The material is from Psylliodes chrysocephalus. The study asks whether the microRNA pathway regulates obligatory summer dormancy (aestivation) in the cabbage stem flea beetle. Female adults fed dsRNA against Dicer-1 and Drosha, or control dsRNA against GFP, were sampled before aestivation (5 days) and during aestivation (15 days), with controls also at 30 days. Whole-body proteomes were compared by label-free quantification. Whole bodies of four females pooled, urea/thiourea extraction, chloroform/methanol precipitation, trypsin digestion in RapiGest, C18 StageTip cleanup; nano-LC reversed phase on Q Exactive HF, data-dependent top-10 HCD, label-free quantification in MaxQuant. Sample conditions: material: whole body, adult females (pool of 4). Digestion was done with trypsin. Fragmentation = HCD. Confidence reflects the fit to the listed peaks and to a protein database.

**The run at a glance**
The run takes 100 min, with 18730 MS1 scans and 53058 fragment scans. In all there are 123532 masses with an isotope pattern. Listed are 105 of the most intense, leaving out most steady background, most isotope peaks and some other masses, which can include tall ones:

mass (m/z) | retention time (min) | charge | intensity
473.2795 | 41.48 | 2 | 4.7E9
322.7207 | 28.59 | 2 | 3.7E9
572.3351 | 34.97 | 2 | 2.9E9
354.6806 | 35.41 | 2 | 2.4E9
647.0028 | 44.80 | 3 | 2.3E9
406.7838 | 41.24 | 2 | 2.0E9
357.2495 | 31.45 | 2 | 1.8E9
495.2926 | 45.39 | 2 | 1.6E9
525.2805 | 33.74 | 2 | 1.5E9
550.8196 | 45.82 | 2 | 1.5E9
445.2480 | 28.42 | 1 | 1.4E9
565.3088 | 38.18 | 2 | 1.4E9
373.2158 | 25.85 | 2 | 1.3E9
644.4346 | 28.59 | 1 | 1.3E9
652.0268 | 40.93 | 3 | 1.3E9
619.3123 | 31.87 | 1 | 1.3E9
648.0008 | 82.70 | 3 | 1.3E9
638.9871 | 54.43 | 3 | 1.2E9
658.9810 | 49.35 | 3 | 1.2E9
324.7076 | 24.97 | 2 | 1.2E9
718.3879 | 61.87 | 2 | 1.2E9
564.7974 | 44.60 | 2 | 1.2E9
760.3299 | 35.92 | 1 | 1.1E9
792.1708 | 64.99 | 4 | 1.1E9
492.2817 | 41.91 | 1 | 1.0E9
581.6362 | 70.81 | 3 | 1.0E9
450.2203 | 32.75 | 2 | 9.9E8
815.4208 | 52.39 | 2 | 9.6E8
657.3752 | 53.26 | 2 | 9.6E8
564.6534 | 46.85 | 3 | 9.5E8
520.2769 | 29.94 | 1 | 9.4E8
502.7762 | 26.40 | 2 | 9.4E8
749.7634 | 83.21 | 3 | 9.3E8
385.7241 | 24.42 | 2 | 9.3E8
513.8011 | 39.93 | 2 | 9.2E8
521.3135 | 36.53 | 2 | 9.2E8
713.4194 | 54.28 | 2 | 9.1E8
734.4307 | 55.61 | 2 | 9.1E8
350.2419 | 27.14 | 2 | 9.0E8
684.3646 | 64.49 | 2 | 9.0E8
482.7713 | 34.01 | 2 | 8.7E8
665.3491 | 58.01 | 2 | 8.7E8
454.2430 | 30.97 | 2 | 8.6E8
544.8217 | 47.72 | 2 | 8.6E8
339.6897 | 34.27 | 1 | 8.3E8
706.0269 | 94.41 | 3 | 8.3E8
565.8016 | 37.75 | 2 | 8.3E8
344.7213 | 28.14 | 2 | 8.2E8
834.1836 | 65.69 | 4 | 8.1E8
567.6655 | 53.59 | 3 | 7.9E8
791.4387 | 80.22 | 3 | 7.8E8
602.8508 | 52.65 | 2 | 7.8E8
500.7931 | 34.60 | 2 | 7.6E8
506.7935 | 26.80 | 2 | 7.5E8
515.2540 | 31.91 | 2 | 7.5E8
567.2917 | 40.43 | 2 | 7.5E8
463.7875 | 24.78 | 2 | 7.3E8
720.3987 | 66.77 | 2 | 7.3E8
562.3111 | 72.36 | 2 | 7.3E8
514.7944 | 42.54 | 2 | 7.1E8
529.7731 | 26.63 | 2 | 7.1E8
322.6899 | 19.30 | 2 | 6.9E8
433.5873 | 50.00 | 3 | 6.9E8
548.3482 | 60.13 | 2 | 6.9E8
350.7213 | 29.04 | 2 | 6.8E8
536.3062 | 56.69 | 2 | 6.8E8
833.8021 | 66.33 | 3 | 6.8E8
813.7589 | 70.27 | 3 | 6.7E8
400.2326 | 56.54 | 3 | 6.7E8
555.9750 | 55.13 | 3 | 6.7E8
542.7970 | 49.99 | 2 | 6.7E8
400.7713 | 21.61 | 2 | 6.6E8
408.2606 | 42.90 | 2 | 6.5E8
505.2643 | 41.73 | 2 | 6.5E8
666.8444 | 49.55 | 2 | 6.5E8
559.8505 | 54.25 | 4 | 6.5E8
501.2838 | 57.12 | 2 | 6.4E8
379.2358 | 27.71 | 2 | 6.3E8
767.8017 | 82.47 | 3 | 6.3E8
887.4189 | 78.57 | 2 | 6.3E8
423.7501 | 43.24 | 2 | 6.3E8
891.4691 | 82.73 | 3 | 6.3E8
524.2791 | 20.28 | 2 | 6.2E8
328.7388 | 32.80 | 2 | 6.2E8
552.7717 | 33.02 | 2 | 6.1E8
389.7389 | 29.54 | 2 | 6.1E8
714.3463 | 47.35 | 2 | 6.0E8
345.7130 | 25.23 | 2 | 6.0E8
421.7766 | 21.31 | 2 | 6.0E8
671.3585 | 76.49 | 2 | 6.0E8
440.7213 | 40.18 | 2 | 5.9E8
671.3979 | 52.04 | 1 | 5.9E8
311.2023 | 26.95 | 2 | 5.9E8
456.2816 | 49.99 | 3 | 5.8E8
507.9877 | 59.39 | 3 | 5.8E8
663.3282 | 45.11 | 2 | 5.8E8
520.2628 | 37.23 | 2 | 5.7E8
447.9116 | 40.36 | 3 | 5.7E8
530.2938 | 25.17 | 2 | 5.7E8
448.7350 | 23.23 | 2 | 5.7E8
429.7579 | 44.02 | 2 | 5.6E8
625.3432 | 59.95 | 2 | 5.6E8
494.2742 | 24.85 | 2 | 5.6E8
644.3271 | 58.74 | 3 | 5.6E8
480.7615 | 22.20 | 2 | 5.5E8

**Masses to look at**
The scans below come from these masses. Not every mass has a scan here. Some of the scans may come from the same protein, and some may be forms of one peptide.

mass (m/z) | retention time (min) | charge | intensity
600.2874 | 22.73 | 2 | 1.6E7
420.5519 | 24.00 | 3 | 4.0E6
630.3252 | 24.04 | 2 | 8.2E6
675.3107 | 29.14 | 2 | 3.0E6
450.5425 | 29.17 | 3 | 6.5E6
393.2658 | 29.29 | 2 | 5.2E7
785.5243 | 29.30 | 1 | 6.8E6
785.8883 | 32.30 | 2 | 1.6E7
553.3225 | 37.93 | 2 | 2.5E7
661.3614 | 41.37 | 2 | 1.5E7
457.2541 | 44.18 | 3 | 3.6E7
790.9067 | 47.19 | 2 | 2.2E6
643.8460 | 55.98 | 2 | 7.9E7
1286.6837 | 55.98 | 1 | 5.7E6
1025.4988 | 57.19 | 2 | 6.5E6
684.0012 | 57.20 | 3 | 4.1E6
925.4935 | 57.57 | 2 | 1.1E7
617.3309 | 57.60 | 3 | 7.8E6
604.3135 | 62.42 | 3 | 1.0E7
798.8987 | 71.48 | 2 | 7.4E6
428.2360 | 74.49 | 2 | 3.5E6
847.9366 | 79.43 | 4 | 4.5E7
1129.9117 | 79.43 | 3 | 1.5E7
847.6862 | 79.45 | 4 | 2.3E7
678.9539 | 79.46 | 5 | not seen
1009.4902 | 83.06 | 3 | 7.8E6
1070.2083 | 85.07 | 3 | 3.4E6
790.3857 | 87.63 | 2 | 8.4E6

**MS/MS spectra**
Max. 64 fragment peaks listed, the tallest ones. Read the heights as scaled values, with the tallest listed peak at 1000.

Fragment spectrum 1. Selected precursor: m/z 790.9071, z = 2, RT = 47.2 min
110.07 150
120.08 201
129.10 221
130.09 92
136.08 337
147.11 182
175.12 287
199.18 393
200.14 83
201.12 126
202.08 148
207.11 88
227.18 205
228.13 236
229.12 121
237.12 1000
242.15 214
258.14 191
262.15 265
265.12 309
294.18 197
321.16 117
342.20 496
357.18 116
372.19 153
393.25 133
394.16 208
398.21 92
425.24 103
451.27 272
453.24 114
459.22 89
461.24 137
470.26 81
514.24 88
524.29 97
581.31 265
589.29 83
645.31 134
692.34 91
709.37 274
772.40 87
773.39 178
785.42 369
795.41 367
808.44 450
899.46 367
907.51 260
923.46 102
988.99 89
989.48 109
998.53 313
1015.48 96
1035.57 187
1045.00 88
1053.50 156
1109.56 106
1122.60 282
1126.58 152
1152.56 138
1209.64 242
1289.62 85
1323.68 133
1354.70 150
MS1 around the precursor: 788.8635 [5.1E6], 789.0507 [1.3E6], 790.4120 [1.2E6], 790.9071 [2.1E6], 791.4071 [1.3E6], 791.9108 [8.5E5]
ID: SGLNSSQVVQGMVFK (confidence 99%)
Source protein: T-complex protein 1 subunit theta (PSYICH_LOCUS4085, A0A9P0CHY5)
Identified fragments:
120.08,immonium F
129.10,y1-H2O
130.09,y1-NH3
147.11,y1
258.14,b3
294.18,y2
372.19,b4
393.25,y3
459.22,b5
524.29,y4
581.31,y5
692.34,y6-NH3
709.37,y6
773.39,b8
808.44,y7
907.51,y8
1035.57,y9
1122.60,y10
1209.64,y11
1323.68,y12

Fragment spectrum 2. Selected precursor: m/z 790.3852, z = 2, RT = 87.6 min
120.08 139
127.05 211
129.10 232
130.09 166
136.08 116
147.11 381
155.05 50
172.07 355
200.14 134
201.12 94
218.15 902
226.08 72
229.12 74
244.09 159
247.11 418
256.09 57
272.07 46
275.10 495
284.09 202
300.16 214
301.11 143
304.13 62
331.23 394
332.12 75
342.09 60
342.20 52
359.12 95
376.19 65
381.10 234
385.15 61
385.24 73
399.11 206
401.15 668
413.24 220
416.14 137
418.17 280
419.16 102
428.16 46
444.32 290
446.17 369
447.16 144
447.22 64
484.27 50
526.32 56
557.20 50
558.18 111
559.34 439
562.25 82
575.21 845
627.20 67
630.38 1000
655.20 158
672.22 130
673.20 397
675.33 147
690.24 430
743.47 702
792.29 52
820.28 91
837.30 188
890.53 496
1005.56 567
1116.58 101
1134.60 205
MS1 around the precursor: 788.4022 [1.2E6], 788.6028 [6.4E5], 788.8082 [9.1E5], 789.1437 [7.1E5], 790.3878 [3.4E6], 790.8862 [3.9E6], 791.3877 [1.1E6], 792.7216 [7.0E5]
ID: (-17.03)-QYGNEDFLADLIAK (confidence 99%)
Source protein: T-complex protein 1 subunit theta (PSYICH_LOCUS4085, A0A9P0CHY5)
Identified fragments:
120.08,immonium F
129.10,y1-H2O
130.09,y1-NH3
136.08,immonium Y
147.11,y1
172.07,internal GN
200.14,y2-H2O
201.12,y2-NH3
218.15,y2
226.08,internal NE-H2O
229.12,internal DL
244.09,internal NE
247.11,a2
275.10,b2
300.16,internal LAD
301.11,internal GNE
304.13,a3
331.23,y3
332.12,b3
342.20,internal DLI
359.12,internal NED
376.19,internal DFL
413.24,internal LADL
416.14,internal GNED
418.17,a4
428.16,b4-H2O
444.32,y4
446.17,b4
447.22,internal DFLA
557.20,b5-H2O
558.18,b5-NH3
559.34,y5
575.21,b5
630.38,y6
672.22,b6-H2O
673.20,b6-NH3
690.24,b6
743.47,y7
820.28,b7-NH3
837.30,b7
890.53,y8
1005.56,y9
1116.58,y10-H2O
1134.60,y10

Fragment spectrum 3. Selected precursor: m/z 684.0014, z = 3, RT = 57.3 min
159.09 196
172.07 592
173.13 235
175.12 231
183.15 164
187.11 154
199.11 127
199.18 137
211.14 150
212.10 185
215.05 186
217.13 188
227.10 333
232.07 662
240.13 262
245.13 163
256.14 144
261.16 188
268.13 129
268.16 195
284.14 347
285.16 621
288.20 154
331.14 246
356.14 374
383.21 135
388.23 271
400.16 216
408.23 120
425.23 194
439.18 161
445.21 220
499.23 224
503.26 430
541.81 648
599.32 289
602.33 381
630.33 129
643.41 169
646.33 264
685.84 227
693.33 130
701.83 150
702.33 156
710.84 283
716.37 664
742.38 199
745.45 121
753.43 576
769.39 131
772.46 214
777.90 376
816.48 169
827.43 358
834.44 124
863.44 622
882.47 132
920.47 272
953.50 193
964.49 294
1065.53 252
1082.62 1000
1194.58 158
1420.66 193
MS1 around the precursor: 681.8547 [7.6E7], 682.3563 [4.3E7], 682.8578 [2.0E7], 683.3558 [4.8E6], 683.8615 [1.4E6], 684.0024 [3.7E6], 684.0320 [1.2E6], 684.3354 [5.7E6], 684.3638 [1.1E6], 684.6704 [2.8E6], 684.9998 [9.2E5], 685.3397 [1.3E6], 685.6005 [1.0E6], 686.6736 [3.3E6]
ID: AC(+57.02)VSVLPEETTFNVDNVR (confidence 99%)
Source protein: T-complex protein 1 subunit theta (PSYICH_LOCUS4085, A0A9P0CHY5)
Identified fragments:
175.12,y1
232.07,b2
331.14,b3
356.14,internal PEE
388.23,y3
400.16,b4-H2O
499.23,b5-H2O
503.26,y4
602.33,y5
630.33,b6
701.83,y12-H2O 2+
702.33,y12-NH3 2+
710.84,y12 2+
716.37,y6
863.44,y7
964.49,y8
1065.53,y9
1194.58,y10
1420.66,y12

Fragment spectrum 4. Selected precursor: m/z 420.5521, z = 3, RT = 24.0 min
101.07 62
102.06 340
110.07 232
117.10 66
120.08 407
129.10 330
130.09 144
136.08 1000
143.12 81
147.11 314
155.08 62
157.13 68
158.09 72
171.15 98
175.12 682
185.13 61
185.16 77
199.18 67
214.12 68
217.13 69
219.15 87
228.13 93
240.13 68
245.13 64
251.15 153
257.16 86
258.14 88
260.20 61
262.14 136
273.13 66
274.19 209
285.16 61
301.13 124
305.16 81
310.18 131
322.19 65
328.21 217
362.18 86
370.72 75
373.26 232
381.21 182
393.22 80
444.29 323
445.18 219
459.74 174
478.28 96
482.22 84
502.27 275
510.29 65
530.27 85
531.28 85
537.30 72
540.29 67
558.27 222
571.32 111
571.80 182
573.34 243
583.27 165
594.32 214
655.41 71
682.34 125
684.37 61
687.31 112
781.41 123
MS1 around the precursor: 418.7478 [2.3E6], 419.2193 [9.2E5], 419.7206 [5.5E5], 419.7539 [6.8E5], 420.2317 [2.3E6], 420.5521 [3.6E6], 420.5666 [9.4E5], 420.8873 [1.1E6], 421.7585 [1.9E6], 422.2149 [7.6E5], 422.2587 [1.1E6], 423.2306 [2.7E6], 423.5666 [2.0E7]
ID: HYSGLEEAVVR (confidence 99%)
Source protein: T-complex protein 1 subunit theta (PSYICH_LOCUS4085, A0A9P0CHY5)
Identified fragments:
102.06,immonium E
110.07,immonium H
136.08,immonium Y
158.09,y1-NH3
175.12,y1
240.13,internal SGL-H2O
257.16,y2-NH3
258.14,internal SGL
273.13,a2
274.19,y2
301.13,b2
373.26,y3
444.29,y4
445.18,b4
530.27,a5
558.27,b5
573.34,y5
684.37,y6-H2O
687.31,b6

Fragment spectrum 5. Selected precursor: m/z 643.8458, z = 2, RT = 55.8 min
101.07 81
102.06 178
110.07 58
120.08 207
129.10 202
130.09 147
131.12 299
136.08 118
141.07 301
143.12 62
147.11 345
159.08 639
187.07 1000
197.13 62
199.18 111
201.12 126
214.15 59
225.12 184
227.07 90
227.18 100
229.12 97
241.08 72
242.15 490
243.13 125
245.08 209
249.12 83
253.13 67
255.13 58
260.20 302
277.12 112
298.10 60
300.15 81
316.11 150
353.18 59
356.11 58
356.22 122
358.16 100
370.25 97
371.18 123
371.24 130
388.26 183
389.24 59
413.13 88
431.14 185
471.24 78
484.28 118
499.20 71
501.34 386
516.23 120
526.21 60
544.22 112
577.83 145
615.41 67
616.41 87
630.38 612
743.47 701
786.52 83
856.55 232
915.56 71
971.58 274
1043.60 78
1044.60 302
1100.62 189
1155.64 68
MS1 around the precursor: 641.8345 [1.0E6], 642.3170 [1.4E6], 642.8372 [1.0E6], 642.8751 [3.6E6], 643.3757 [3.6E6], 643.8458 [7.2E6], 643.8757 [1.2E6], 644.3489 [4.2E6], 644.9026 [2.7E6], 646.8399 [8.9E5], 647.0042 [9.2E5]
ID: GEEDLLELQIK (confidence 99%)
Source protein: T-complex protein 1 subunit theta (PSYICH_LOCUS4085, A0A9P0CHY5)
Identified fragments:
101.07,immonium Q
102.06,immonium E
129.10,y1-H2O
130.09,y1-NH3
147.11,y1
159.08,a2
187.07,b2
199.18,internal LL-CO
201.12,internal DL-CO
214.15,internal LQ-CO
227.07,internal ED-H2O
227.18,internal LL
229.12,internal DL
242.15,internal LQ
245.08,internal ED
260.20,y2
298.10,b3-H2O
316.11,b3
356.22,internal LLE
358.16,internal EDL
370.25,y3-H2O
388.26,y3
413.13,b4-H2O
431.14,b4
471.24,internal EDLL
484.28,internal LELQ
501.34,y4
516.23,a5
526.21,b5-H2O
544.22,b5
630.38,y5
743.47,y6
856.55,y7
971.58,y8
1100.62,y9

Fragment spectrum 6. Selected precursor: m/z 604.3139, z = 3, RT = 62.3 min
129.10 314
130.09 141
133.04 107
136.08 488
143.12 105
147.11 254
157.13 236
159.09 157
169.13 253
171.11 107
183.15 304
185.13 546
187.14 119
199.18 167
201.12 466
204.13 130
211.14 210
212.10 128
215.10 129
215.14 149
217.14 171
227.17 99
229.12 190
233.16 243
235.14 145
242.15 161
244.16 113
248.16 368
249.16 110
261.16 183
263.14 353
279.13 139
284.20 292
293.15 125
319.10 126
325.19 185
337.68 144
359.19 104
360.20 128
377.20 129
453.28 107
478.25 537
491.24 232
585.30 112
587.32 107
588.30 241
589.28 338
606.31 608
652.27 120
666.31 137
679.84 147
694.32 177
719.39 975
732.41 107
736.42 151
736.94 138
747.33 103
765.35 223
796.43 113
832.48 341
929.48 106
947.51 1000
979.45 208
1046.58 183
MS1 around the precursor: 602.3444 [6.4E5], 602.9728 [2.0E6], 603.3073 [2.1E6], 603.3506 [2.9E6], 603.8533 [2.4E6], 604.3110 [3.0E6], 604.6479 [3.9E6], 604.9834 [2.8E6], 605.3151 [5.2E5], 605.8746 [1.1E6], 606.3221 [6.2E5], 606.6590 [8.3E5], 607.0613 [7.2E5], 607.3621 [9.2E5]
ID: IAVYSC(+57.02)AVDILQTETK (confidence 99%)
Source protein: T-complex protein 1 subunit theta (PSYICH_LOCUS4085, A0A9P0CHY5)
Identified fragments:
129.10,y1-H2O
130.09,y1-NH3
133.04,immonium C(cam)
136.08,immonium Y
143.12,internal AV-CO
147.11,y1
157.13,a2
171.11,internal AV
185.13,b2
199.18,internal IL-CO
201.12,internal DI-CO
215.10,internal VD
227.17,internal IL
229.12,internal DI
235.14,internal VY-CO
242.15,internal LQ
248.16,y2
263.14,internal VY
284.20,b3
359.19,y3-H2O
360.20,y6 2+
377.20,y3
478.25,y4
588.30,y5-H2O
589.28,y5-NH3
606.31,y5
694.32,b6
719.39,y6
765.35,b7
832.48,y7
947.51,y8
979.45,b9
1046.58,y9

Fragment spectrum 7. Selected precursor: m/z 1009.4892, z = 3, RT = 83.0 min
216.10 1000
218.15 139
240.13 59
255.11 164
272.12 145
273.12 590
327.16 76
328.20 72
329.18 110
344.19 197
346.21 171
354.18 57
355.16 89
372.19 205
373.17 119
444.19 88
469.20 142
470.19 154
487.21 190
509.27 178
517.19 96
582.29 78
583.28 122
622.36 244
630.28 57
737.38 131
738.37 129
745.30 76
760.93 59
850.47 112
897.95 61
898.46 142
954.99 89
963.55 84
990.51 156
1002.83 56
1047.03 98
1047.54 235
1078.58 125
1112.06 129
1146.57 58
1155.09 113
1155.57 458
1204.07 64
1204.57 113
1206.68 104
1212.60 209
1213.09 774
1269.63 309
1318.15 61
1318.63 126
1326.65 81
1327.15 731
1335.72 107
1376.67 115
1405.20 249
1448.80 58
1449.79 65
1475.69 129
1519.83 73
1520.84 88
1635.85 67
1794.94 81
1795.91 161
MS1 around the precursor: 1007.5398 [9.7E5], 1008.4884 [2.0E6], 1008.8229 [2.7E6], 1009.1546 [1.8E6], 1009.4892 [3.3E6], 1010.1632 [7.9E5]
ID: NTGVDIDSEN(+0.98)AIC(+57.02)DALEKDILDLYQAK via the M+2 peak (confidence 90%)
Source protein: T-complex protein 1 subunit theta (PSYICH_LOCUS4085, A0A9P0CHY5)
Identified fragments:
216.10,b2
218.15,y2
255.11,b3-H2O
272.12,internal GVD
273.12,b3
328.20,y3-H2O
329.18,y3-NH3
344.19,a4
346.21,y3
354.18,b4-H2O
355.16,b4-NH3
372.19,b4
373.17,internal EKD
469.20,b5-H2O
470.19,b5-NH3
487.21,b5
509.27,y4
582.29,b6-H2O
583.28,b6-NH3
622.36,y5
737.38,y6
850.47,y7
897.95,y15 2+
898.46,y15 2+ isotope
963.55,y8
1002.83,precursor-H2O 3+
1047.54,y18 2+
1078.58,y9
1112.06,y19 2+
1146.57,y20-H2O 2+
1155.57,y20 2+
1204.07,y21-H2O 2+
1204.57,y21-NH3 2+
1206.68,y10
1213.09,y21 2+
1269.63,y22 2+
1318.63,y23-NH3 2+
1327.15,y23 2+
1335.72,y11
1376.67,y24 2+
1405.20,y25 2+
1448.80,y12
1519.83,y13
1520.84,y13 isotope

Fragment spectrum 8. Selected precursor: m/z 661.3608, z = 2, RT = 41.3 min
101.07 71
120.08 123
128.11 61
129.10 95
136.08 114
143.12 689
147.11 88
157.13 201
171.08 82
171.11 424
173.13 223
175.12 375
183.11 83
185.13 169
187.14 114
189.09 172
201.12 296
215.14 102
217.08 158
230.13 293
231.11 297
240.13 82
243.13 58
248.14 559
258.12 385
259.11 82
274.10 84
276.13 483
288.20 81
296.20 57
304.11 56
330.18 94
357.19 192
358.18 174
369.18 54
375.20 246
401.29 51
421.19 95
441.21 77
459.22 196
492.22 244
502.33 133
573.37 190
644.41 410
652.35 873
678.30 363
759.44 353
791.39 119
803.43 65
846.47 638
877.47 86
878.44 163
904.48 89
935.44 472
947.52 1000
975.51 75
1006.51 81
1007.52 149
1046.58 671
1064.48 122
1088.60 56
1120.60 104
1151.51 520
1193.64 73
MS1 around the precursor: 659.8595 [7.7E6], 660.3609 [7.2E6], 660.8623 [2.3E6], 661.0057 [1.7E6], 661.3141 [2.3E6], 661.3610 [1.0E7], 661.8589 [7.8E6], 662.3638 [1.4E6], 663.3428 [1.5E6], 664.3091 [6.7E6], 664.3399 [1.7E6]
ID: QFVTSDAATIIR (confidence 99%)
Source protein: T-complex protein 1 subunit theta (PSYICH_LOCUS4085, A0A9P0CHY5)
Identified fragments:
101.07,a1
120.08,immonium F
171.08,internal TS-H2O
173.13,internal VT-CO
175.12,y1
183.11,internal VT-H2O
187.14,internal TI-CO
189.09,internal TS
201.12,internal VT
215.14,internal TI
248.14,a2
258.12,b2-H2O
259.11,b2-NH3
274.10,internal SDA
276.13,b2
288.20,y2
304.11,internal TSD
357.19,b3-H2O
358.18,b3-NH3
375.20,b3
401.29,y3
459.22,b4-NH3
502.33,y4
573.37,y5
644.41,y6
652.35,precursor-H2O 2+
678.30,b6
759.44,y7
846.47,y8
947.52,y9
1046.58,y10
1193.64,y11

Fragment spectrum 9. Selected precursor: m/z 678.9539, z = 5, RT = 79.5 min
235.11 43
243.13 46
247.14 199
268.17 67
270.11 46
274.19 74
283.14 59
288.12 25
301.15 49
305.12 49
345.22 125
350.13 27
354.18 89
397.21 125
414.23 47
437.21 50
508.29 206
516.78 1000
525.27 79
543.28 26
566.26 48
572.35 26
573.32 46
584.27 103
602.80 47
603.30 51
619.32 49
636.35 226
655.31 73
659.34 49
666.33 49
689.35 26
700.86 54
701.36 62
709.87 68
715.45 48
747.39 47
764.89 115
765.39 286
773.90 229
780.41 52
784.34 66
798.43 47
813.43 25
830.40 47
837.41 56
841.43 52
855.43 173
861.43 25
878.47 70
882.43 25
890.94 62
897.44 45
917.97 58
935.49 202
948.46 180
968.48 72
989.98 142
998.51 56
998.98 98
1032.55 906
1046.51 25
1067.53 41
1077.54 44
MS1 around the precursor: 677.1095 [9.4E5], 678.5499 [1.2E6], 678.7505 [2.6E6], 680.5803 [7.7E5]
ID: FVPGAGATEAELAVHLTQYADTLPGLEQYAVR via the M+3 peak (confidence 90%)
Source protein: T-complex protein 1 subunit theta (PSYICH_LOCUS4085, A0A9P0CHY5)
Identified fragments:
235.11,internal YA
243.13,internal EL
247.14,b2
268.17,internal LPG
270.11,internal ADT-H2O
274.19,y2
283.14,internal PGAG
288.12,internal ADT
301.15,internal AGAT
345.22,y3
350.13,internal YAD
354.18,internal PGAGA
397.21,internal PGLE
508.29,y4
516.78,y9 2+
525.27,internal PGLEQ
573.32,y10 2+
619.32,y5-NH3
636.35,y5
701.36,b8
765.39,y6
830.40,b9
878.47,y7
935.49,y8
1032.55,y9

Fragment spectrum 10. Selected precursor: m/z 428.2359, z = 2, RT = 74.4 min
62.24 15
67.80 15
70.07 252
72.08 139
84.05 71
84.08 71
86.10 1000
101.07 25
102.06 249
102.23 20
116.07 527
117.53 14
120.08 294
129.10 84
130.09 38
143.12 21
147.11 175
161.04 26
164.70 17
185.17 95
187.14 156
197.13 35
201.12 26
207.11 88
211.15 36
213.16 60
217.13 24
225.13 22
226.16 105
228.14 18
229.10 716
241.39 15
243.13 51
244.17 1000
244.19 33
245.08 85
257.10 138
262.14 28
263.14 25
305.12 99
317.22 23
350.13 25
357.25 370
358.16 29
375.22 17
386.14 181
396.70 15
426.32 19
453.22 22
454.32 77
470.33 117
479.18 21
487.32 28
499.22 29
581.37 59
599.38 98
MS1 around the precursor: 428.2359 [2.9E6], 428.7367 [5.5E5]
ID: C(+39.99)LEILPK (confidence 75%); or other (confidence 25%)
Source protein: T-complex protein 1 subunit theta (PSYICH_LOCUS4085, A0A9P0CHY5), if the peptide is right
Identified fragments:
70.07,immonium P
84.05,immonium E-H2O
84.08,immonium K-NH3
86.10,immonium L/I
102.06,immonium E
129.10,y1-H2O
130.09,y1-NH3
147.11,y1
211.15,internal LP
226.16,y2-H2O
229.10,a2
243.13,internal LE
244.17,y2
257.10,b2
357.25,y3
386.14,b3
470.33,y4
499.22,b4
581.37,y5-H2O
599.38,y5

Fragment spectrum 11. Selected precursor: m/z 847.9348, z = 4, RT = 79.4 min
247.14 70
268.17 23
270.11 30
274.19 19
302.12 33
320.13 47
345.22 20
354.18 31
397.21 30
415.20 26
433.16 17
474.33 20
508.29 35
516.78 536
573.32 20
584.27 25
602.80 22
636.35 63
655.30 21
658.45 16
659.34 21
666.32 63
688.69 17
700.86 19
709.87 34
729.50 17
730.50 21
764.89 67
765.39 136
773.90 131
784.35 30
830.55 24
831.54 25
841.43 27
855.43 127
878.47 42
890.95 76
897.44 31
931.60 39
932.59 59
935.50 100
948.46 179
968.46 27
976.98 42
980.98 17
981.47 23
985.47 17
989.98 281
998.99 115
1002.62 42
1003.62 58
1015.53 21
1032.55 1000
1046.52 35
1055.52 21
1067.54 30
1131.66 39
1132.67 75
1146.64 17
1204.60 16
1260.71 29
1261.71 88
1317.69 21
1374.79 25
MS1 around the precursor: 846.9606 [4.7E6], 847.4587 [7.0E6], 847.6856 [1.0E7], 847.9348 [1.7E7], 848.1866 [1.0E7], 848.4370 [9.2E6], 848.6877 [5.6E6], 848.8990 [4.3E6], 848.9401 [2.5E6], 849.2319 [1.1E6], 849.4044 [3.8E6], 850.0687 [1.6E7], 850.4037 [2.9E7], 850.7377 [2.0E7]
ID: FVPGAGATEAELAVHLTQYADTLPGLEQYAVR via the M+1 peak (confidence 85%); or other (confidence 15%)
Source protein: T-complex protein 1 subunit theta (PSYICH_LOCUS4085, A0A9P0CHY5)
Identified fragments:
247.14,b2
268.17,internal LPG
274.19,y2
345.22,y3
354.18,internal PGAGA
397.21,internal PGLE
508.29,y4
516.78,y9 2+
573.32,y10 2+
636.35,y5
765.39,y6
878.47,y7
935.50,y8
1015.53,y29 3+
1032.55,y9

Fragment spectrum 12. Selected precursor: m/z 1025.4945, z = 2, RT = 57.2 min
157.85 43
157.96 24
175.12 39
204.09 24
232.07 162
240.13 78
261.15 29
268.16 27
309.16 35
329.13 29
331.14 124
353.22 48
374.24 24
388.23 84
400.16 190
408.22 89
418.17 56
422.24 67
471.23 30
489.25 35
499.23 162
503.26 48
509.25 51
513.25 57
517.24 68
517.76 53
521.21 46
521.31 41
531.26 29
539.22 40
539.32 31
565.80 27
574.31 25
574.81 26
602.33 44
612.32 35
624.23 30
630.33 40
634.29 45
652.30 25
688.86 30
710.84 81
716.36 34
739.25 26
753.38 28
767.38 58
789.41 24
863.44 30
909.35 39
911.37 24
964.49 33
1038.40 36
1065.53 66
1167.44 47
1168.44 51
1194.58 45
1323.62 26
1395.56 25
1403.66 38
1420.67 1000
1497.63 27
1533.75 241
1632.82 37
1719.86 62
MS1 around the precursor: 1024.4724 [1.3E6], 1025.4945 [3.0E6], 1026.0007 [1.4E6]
The same neutral mass as scan 3, in a different charge state and at about the same time. Recurring here: that scan's y5, y6, y7, y8, y9, y10, y12 and y12 2+.
ID: AC(+57.02)VSVLPEETTFNVDNVR (confidence 99%)
Source protein: T-complex protein 1 subunit theta (PSYICH_LOCUS4085, A0A9P0CHY5)
Identified fragments:
175.12,y1
232.07,b2
331.14,b3
388.23,y3
400.16,b4-H2O
418.17,b4
489.25,a5
499.23,b5-H2O
503.26,y4
517.24,b5
602.33,y5
612.32,b6-H2O
630.33,b6
710.84,y12 2+
716.36,y6
767.38,y13 2+
863.44,y7
964.49,y8
1065.53,y9
1194.58,y10
1323.62,y11
1403.66,y12-NH3
1420.67,y12
1533.75,y13
1632.82,y14
1719.86,y15
Further peaks fit a co-eluting peptide: QFVHIASHNIVEEATNLEEGLDC(+57.02)EC(+57.02)R/3 at m/z 1024.14, with y4 624.23, y5 739.25, y7 909.35, y8 1038.40, y9 1167.44

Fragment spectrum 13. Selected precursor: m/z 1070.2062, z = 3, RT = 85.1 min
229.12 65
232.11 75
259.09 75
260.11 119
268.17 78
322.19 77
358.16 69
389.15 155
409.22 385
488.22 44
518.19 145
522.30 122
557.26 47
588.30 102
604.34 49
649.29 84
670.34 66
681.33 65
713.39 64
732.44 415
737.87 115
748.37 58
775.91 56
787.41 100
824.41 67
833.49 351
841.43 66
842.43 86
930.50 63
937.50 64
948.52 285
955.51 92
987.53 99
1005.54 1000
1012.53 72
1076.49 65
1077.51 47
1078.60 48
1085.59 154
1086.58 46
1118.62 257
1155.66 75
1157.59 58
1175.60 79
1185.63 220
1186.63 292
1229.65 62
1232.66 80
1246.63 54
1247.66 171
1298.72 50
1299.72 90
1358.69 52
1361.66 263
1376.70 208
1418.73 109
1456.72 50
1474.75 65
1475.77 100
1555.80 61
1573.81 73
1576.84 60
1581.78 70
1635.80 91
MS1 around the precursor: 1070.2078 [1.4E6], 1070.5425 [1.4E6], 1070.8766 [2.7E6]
ID: LTAPTTQELGYADIVC(+57.02)VEELGDTPIISFR (confidence 99%)
Source protein: T-complex protein 1 subunit theta (PSYICH_LOCUS4085, A0A9P0CHY5)
Identified fragments:
229.12,internal DI
232.11,internal VC(+57.02)-CO
259.09,internal EE
260.11,internal VC(+57.02)
268.17,b3-H2O
322.19,y2
358.16,internal VEE
389.15,internal C(+57.02)VE
409.22,y3
488.22,internal DIVC(+57.02)
518.19,internal C(+57.02)VEE
522.30,y4
557.26,internal PTTQE
670.34,internal PTTQEL
713.39,b7
732.44,y6
824.41,b8-H2O
833.49,y7
842.43,b8
930.50,y8-H2O
937.50,b9-H2O
948.52,y8
955.51,b9
987.53,y9-H2O
1005.54,y9
1012.53,b10
1118.62,y10
1157.59,b11-H2O
1175.60,b11
1229.65,y11-H2O
1246.63,b12
1247.66,y11
1358.69,y12-H2O
1361.66,b13
1376.70,y12
1456.72,b14-H2O
1474.75,b14
1475.77,y13
1555.80,b15-H2O
1573.81,b15
1635.80,y14

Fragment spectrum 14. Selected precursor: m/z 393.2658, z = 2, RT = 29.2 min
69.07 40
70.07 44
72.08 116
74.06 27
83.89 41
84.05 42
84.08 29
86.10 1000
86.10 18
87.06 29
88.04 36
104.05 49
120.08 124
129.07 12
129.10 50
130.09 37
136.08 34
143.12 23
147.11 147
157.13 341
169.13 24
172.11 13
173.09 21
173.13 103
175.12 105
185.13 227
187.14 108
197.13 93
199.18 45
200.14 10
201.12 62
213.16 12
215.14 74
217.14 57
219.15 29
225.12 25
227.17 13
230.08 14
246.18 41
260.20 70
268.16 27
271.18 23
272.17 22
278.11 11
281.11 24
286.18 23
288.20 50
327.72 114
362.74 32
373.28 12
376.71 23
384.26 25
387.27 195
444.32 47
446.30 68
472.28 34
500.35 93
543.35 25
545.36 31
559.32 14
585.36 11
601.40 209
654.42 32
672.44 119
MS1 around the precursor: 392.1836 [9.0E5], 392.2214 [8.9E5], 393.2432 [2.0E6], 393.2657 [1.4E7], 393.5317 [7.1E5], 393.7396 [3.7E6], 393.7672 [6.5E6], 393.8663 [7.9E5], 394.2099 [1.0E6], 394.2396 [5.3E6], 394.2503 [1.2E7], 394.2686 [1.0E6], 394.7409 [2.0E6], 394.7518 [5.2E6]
ID: IATIVIR (confidence 95%)
Source protein: T-complex protein 1 subunit theta (PSYICH_LOCUS4085, A0A9P0CHY5)
Identified fragments:
72.08,immonium V
74.06,immonium T
86.10,immonium L/I
157.13,a2
173.09,internal AT
175.12,y1
185.13,b2
187.14,internal TI-CO
197.13,internal TI-H2O
213.16,internal IV
215.14,internal TI
268.16,b3-H2O
271.18,y2-NH3
286.18,b3
288.20,y2
327.72,y6-H2O 2+
384.26,precursor-H2O 2+
387.27,y3
500.35,y4
601.40,y5
654.42,y6-H2O
672.44,y6

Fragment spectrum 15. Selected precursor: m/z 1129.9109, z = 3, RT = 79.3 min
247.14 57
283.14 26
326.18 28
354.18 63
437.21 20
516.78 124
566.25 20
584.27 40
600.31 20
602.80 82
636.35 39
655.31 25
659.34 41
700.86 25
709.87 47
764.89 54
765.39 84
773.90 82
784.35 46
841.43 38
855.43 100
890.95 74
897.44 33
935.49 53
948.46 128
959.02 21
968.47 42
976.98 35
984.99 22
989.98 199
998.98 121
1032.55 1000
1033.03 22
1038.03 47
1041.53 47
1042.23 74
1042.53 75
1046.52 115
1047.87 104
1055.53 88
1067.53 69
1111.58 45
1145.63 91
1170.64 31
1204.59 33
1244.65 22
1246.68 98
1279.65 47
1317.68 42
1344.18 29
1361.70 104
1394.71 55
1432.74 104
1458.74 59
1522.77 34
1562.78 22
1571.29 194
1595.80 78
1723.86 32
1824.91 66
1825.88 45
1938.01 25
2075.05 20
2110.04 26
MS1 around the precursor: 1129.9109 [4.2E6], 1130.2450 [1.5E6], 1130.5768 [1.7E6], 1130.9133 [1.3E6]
ID: FVPGAGATEAELAVHLTQYADTLPGLEQYAVR (confidence 99%)
Source protein: T-complex protein 1 subunit theta (PSYICH_LOCUS4085, A0A9P0CHY5)
Identified fragments:
247.14,b2
283.14,internal PGAG
354.18,internal PGAGA
516.78,y9 2+
600.31,b7
636.35,y5
765.39,y6
935.49,y8
1032.55,y9
1038.03,y18 2+
1047.87,y30 3+
1145.63,y10
1246.68,y11
1344.18,y24 2+
1361.70,y12
1394.71,y25 2+
1432.74,y13
1458.74,y27 2+
1522.77,y29 2+
1562.78,y30-NH3 2+
1571.29,y30 2+
1595.80,y14
1723.86,y15
1824.91,y16
1938.01,y17
2075.05,y18

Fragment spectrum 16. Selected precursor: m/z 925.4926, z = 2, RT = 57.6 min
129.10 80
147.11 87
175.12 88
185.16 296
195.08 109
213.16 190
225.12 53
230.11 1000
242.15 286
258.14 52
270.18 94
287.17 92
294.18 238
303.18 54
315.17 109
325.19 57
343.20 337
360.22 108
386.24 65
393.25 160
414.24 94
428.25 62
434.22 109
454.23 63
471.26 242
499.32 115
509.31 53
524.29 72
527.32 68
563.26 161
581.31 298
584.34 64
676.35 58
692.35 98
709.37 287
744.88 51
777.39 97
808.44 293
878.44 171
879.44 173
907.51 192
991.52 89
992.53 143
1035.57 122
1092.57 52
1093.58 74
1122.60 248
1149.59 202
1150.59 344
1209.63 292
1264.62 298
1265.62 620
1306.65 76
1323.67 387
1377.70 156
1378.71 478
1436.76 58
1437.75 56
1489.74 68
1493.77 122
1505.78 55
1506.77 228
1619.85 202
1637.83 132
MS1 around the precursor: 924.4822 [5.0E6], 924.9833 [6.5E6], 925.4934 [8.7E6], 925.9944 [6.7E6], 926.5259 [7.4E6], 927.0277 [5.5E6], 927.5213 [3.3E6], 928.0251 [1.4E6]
Relative to scan 1, the neutral mass is about 269.17 Da heavier. Shared peaks include scan 1's y5, y6, y7, y8, y9, y10, y11 and y12. Moved by the same mass: that scan's b3 to 527.32 (b6 here).
ID: VLGSGLNSSQVVQGMVFK (confidence 99%)
Source protein: T-complex protein 1 subunit theta (PSYICH_LOCUS4085, A0A9P0CHY5)
Identified fragments:
129.10,y1-H2O
147.11,y1
185.16,a2
213.16,b2
258.14,internal LGS
270.18,b3
294.18,y2
315.17,internal LNS
386.24,a5
393.25,y3
414.24,b5
499.32,a6
509.31,b6-H2O
524.29,y4
527.32,b6
581.31,y5
692.35,y6-NH3
709.37,y6
808.44,y7
907.51,y8
1035.57,y9
1122.60,y10
1209.63,y11
1306.65,y12-NH3
1323.67,y12
1436.76,y13
1493.77,y14
1637.83,y16

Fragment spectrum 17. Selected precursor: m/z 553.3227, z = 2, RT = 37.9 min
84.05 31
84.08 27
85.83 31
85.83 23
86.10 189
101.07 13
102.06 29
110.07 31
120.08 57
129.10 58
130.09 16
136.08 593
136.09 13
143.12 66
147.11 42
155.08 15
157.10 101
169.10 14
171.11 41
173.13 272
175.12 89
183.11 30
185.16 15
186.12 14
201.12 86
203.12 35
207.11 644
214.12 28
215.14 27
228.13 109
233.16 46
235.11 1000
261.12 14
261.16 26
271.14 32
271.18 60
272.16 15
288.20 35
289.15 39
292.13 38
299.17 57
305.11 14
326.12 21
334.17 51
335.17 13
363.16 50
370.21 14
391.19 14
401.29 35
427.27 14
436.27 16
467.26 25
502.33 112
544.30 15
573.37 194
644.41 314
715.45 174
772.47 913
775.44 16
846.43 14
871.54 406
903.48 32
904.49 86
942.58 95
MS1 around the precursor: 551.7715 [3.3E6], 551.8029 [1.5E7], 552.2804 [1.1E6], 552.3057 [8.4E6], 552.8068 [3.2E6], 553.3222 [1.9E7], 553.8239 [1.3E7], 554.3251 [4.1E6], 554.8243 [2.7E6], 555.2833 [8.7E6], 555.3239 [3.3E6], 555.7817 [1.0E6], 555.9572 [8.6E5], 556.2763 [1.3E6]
ID: YAVGAAATILR (confidence 99%)
Source protein: T-complex protein 1 subunit theta (PSYICH_LOCUS4085, A0A9P0CHY5)
Identified fragments:
86.10,immonium L/I
129.10,internal VG-CO
136.08,immonium Y
143.12,internal AV-CO
157.10,internal VG
171.11,internal AV
175.12,y1
207.11,a2
214.12,internal AAA
215.14,internal TI
228.13,internal AVG
235.11,b2
271.14,internal GAAA
271.18,y2-NH3
288.20,y2
299.17,internal AVGA
334.17,b3
391.19,b4
401.29,y3
427.27,y9-H2O 2+
436.27,y9 2+
502.33,y4
573.37,y5
644.41,y6
715.45,y7
772.47,y8
871.54,y9
942.58,y10

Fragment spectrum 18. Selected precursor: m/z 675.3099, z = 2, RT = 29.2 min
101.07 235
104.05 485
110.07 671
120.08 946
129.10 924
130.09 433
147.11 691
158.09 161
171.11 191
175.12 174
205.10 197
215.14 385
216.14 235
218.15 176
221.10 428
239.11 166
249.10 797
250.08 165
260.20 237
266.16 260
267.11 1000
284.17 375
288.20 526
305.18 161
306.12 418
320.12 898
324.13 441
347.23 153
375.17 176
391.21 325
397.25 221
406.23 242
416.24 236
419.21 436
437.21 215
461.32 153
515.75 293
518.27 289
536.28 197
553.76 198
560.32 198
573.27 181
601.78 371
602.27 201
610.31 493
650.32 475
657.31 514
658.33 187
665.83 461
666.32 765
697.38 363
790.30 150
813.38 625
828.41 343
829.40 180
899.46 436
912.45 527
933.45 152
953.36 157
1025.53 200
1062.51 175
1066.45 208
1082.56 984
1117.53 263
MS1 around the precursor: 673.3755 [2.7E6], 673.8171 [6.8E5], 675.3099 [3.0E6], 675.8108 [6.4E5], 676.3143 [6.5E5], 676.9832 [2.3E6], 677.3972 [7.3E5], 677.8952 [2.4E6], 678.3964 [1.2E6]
ID: FGDMAMHYLHK (confidence 99%)
Source protein: T-complex protein 1 subunit theta (PSYICH_LOCUS4085, A0A9P0CHY5)
Identified fragments:
104.05,immonium M
110.07,immonium H
120.08,immonium F
129.10,y1-H2O
130.09,y1-NH3
147.11,y1
205.10,b2
266.16,y2-H2O
284.17,y2
320.12,b3
397.25,y3
515.75,y8 2+
560.32,y4
573.27,y9 2+
601.78,y10 2+
697.38,y5
790.30,b7
828.41,y6
899.46,y7
953.36,b8
1066.45,b9

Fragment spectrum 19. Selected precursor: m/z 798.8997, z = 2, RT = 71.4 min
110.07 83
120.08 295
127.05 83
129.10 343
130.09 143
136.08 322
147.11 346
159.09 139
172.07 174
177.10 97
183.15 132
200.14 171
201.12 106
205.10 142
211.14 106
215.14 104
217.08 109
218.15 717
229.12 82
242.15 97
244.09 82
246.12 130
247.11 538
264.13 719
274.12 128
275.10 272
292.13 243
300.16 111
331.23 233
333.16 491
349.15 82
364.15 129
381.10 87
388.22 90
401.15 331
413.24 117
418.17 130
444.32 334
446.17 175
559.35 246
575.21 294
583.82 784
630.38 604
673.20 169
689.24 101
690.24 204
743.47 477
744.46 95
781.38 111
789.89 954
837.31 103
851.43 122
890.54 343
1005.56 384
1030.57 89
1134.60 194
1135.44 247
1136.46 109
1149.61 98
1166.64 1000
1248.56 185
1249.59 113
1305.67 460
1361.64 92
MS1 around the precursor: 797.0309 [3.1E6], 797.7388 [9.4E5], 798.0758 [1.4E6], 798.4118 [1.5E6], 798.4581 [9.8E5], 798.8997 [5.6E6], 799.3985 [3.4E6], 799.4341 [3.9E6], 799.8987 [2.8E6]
Relative to scan 2, this peptide measures about 17.03 Da heavier. Recurring here: scan 2's y3, y4, y5, y6, y7, y8, y9 and y10. Moved by the same mass: that scan's b2 to 292.13, b3 to 349.15.
ID: QYGNEDFLADLIAK (confidence 99%)
Source protein: T-complex protein 1 subunit theta (PSYICH_LOCUS4085, A0A9P0CHY5)
Identified fragments:
120.08,immonium F
129.10,y1-H2O
130.09,y1-NH3
136.08,immonium Y
147.11,y1
172.07,internal GN
200.14,y2-H2O
201.12,y2-NH3
218.15,y2
229.12,internal DL
244.09,internal NE
264.13,a2
274.12,b2-H2O
275.10,b2-NH3
292.13,b2
300.16,internal LAD
331.23,y3
349.15,b3
413.24,internal LADL
444.32,y4
446.17,b4-NH3
559.35,y5
575.21,b5-NH3
630.38,y6
690.24,b6-NH3
743.47,y7
789.89,precursor-H2O 2+
837.31,b7-NH3
890.54,y8
1005.56,y9
1134.60,y10
1136.46,b10-NH3
1248.56,b11-H2O
1305.67,y12
1361.64,b12-H2O

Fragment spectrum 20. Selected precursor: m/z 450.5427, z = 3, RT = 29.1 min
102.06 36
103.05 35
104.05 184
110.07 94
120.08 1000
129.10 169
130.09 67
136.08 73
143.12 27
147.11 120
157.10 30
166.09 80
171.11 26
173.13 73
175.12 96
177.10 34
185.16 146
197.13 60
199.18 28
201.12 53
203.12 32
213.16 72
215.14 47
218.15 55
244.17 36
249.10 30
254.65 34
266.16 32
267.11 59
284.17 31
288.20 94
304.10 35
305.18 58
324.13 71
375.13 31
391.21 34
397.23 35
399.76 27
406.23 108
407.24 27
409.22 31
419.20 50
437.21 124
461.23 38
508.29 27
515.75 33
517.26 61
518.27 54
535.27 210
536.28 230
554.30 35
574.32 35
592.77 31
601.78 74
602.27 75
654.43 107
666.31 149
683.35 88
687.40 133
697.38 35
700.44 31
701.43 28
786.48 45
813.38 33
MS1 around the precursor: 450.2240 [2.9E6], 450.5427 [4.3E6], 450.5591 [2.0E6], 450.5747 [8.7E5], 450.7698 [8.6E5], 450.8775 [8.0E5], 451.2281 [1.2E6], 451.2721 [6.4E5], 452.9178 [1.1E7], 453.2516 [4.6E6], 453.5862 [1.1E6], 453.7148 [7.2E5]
Same neutral mass as scan 18, at another charge and at about the same time. Recurring here: that scan's y1, y2, y5, y8 2+ and y10 2+.
ID: FGDMAMHYLHK (confidence 99%)
Source protein: T-complex protein 1 subunit theta (PSYICH_LOCUS4085, A0A9P0CHY5)
Identified fragments:
104.05,immonium M
110.07,immonium H
120.08,immonium F
129.10,y1-H2O
130.09,y1-NH3
136.08,immonium Y
147.11,y1
177.10,a2
266.16,y2-H2O
284.17,y2
304.10,internal GDM
375.13,internal GDMA
515.75,y8 2+
592.77,y10-H2O 2+
601.78,y10 2+
602.27,y10 2+ isotope
697.38,y5
Further peaks fit a co-eluting peptide: EHGLVFMETSAK/3 at m/z 450.22, with y2 218.15, b2 267.11, y3 305.18, b3 324.13, y4 406.23, b4 437.21, y5 535.27, b5 536.28, y6 666.31, b6 683.35, y7 813.38

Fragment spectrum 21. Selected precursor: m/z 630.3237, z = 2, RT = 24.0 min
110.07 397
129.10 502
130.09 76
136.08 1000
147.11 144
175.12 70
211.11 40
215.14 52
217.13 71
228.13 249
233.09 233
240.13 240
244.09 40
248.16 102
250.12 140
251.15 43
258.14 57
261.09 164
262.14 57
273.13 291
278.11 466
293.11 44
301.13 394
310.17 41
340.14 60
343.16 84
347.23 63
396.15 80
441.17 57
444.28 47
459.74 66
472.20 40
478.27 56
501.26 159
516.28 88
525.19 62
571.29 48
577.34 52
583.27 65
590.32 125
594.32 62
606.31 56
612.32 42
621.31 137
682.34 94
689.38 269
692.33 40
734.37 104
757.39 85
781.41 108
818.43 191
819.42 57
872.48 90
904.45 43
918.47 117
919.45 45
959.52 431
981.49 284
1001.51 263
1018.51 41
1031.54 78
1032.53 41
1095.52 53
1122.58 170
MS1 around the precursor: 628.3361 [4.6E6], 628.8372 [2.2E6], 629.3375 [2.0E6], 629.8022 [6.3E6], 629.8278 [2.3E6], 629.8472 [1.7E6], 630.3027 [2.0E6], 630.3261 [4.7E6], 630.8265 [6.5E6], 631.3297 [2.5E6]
ID: HYSGLEEAVVR (confidence 90%)
Source protein: T-complex protein 1 subunit theta (PSYICH_LOCUS4085, A0A9P0CHY5)
Identified fragments:
110.07,immonium H
136.08,immonium Y
175.12,y1
240.13,internal SGL-H2O
258.14,internal SGL
273.13,a2
301.13,b2
621.31,precursor-H2O 2+
872.48,y8
959.52,y9
1122.58,y10
Further peaks fit a co-eluting peptide: YNYEVNEVTK/2 at m/z 629.80, with y1 147.11, y2 248.16, b2 278.11, y5 590.32, y6 689.38, y7 818.43, y8 981.49

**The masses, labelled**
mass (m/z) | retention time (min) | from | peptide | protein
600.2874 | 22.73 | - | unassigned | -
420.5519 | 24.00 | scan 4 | HYSGLEEAVVR | T-complex protein 1 subunit theta (A0A9P0CHY5)
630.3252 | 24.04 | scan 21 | HYSGLEEAVVR | T-complex protein 1 subunit theta (A0A9P0CHY5)
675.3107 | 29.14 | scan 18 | FGDMAMHYLHK | T-complex protein 1 subunit theta (A0A9P0CHY5)
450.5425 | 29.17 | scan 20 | FGDMAMHYLHK | T-complex protein 1 subunit theta (A0A9P0CHY5)
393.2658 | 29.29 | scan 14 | IATIVIR | T-complex protein 1 subunit theta (A0A9P0CHY5)
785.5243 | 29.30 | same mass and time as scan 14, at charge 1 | IATIVIR | T-complex protein 1 subunit theta (A0A9P0CHY5)
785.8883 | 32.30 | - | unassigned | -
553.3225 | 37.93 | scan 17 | YAVGAAATILR | T-complex protein 1 subunit theta (A0A9P0CHY5)
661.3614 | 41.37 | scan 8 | QFVTSDAATIIR | T-complex protein 1 subunit theta (A0A9P0CHY5)
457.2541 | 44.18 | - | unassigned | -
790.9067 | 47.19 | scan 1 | SGLNSSQVVQGMVFK | T-complex protein 1 subunit theta (A0A9P0CHY5)
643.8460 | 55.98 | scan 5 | GEEDLLELQIK | T-complex protein 1 subunit theta (A0A9P0CHY5)
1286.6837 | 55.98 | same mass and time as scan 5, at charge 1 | GEEDLLELQIK | T-complex protein 1 subunit theta (A0A9P0CHY5)
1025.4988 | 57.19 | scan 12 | AC(+57.02)VSVLPEETTFNVDNVR | T-complex protein 1 subunit theta (A0A9P0CHY5)
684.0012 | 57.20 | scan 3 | AC(+57.02)VSVLPEETTFNVDNVR | T-complex protein 1 subunit theta (A0A9P0CHY5)
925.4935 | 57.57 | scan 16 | VLGSGLNSSQVVQGMVFK | T-complex protein 1 subunit theta (A0A9P0CHY5)
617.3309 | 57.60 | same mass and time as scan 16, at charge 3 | VLGSGLNSSQVVQGMVFK | T-complex protein 1 subunit theta (A0A9P0CHY5)
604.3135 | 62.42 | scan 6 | IAVYSC(+57.02)AVDILQTETK | T-complex protein 1 subunit theta (A0A9P0CHY5)
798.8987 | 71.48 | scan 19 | QYGNEDFLADLIAK | T-complex protein 1 subunit theta (A0A9P0CHY5)
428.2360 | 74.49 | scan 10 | C(+39.99)LEILPK (uncertain) | T-complex protein 1 subunit theta (A0A9P0CHY5), if the peptide is right
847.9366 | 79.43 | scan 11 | FVPGAGATEAELAVHLTQYADTLPGLEQYAVR via the M+1 peak | T-complex protein 1 subunit theta (A0A9P0CHY5)
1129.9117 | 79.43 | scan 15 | FVPGAGATEAELAVHLTQYADTLPGLEQYAVR | T-complex protein 1 subunit theta (A0A9P0CHY5)
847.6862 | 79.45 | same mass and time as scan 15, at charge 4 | FVPGAGATEAELAVHLTQYADTLPGLEQYAVR | T-complex protein 1 subunit theta (A0A9P0CHY5)
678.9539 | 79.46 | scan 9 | FVPGAGATEAELAVHLTQYADTLPGLEQYAVR via the M+3 peak | T-complex protein 1 subunit theta (A0A9P0CHY5)
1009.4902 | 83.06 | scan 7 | NTGVDIDSEN(+0.98)AIC(+57.02)DALEKDILDLYQAK via the M+2 peak | T-complex protein 1 subunit theta (A0A9P0CHY5)
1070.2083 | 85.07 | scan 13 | LTAPTTQELGYADIVC(+57.02)VEELGDTPIISFR | T-complex protein 1 subunit theta (A0A9P0CHY5)
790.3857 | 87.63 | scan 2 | (-17.03)-QYGNEDFLADLIAK | T-complex protein 1 subunit theta (A0A9P0CHY5)

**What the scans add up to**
- Scans 1, 2, 3, 4, 5, 6, 7, 8, 9, 11, 12, 13, 14, 15, 16, 17, 18, 19, 20 and 21: 14 peptides of T-complex protein 1 subunit theta (PSYICH_LOCUS4085, A0A9P0CHY5). These scans cover residues 21-31, 63-74, 172-203, 207-224, 239-254, 271-281, 297-307, 336-364, 372-378, 408-439, 477-503 and 509-519 of its 544 residues. Scan 10 may belong here too.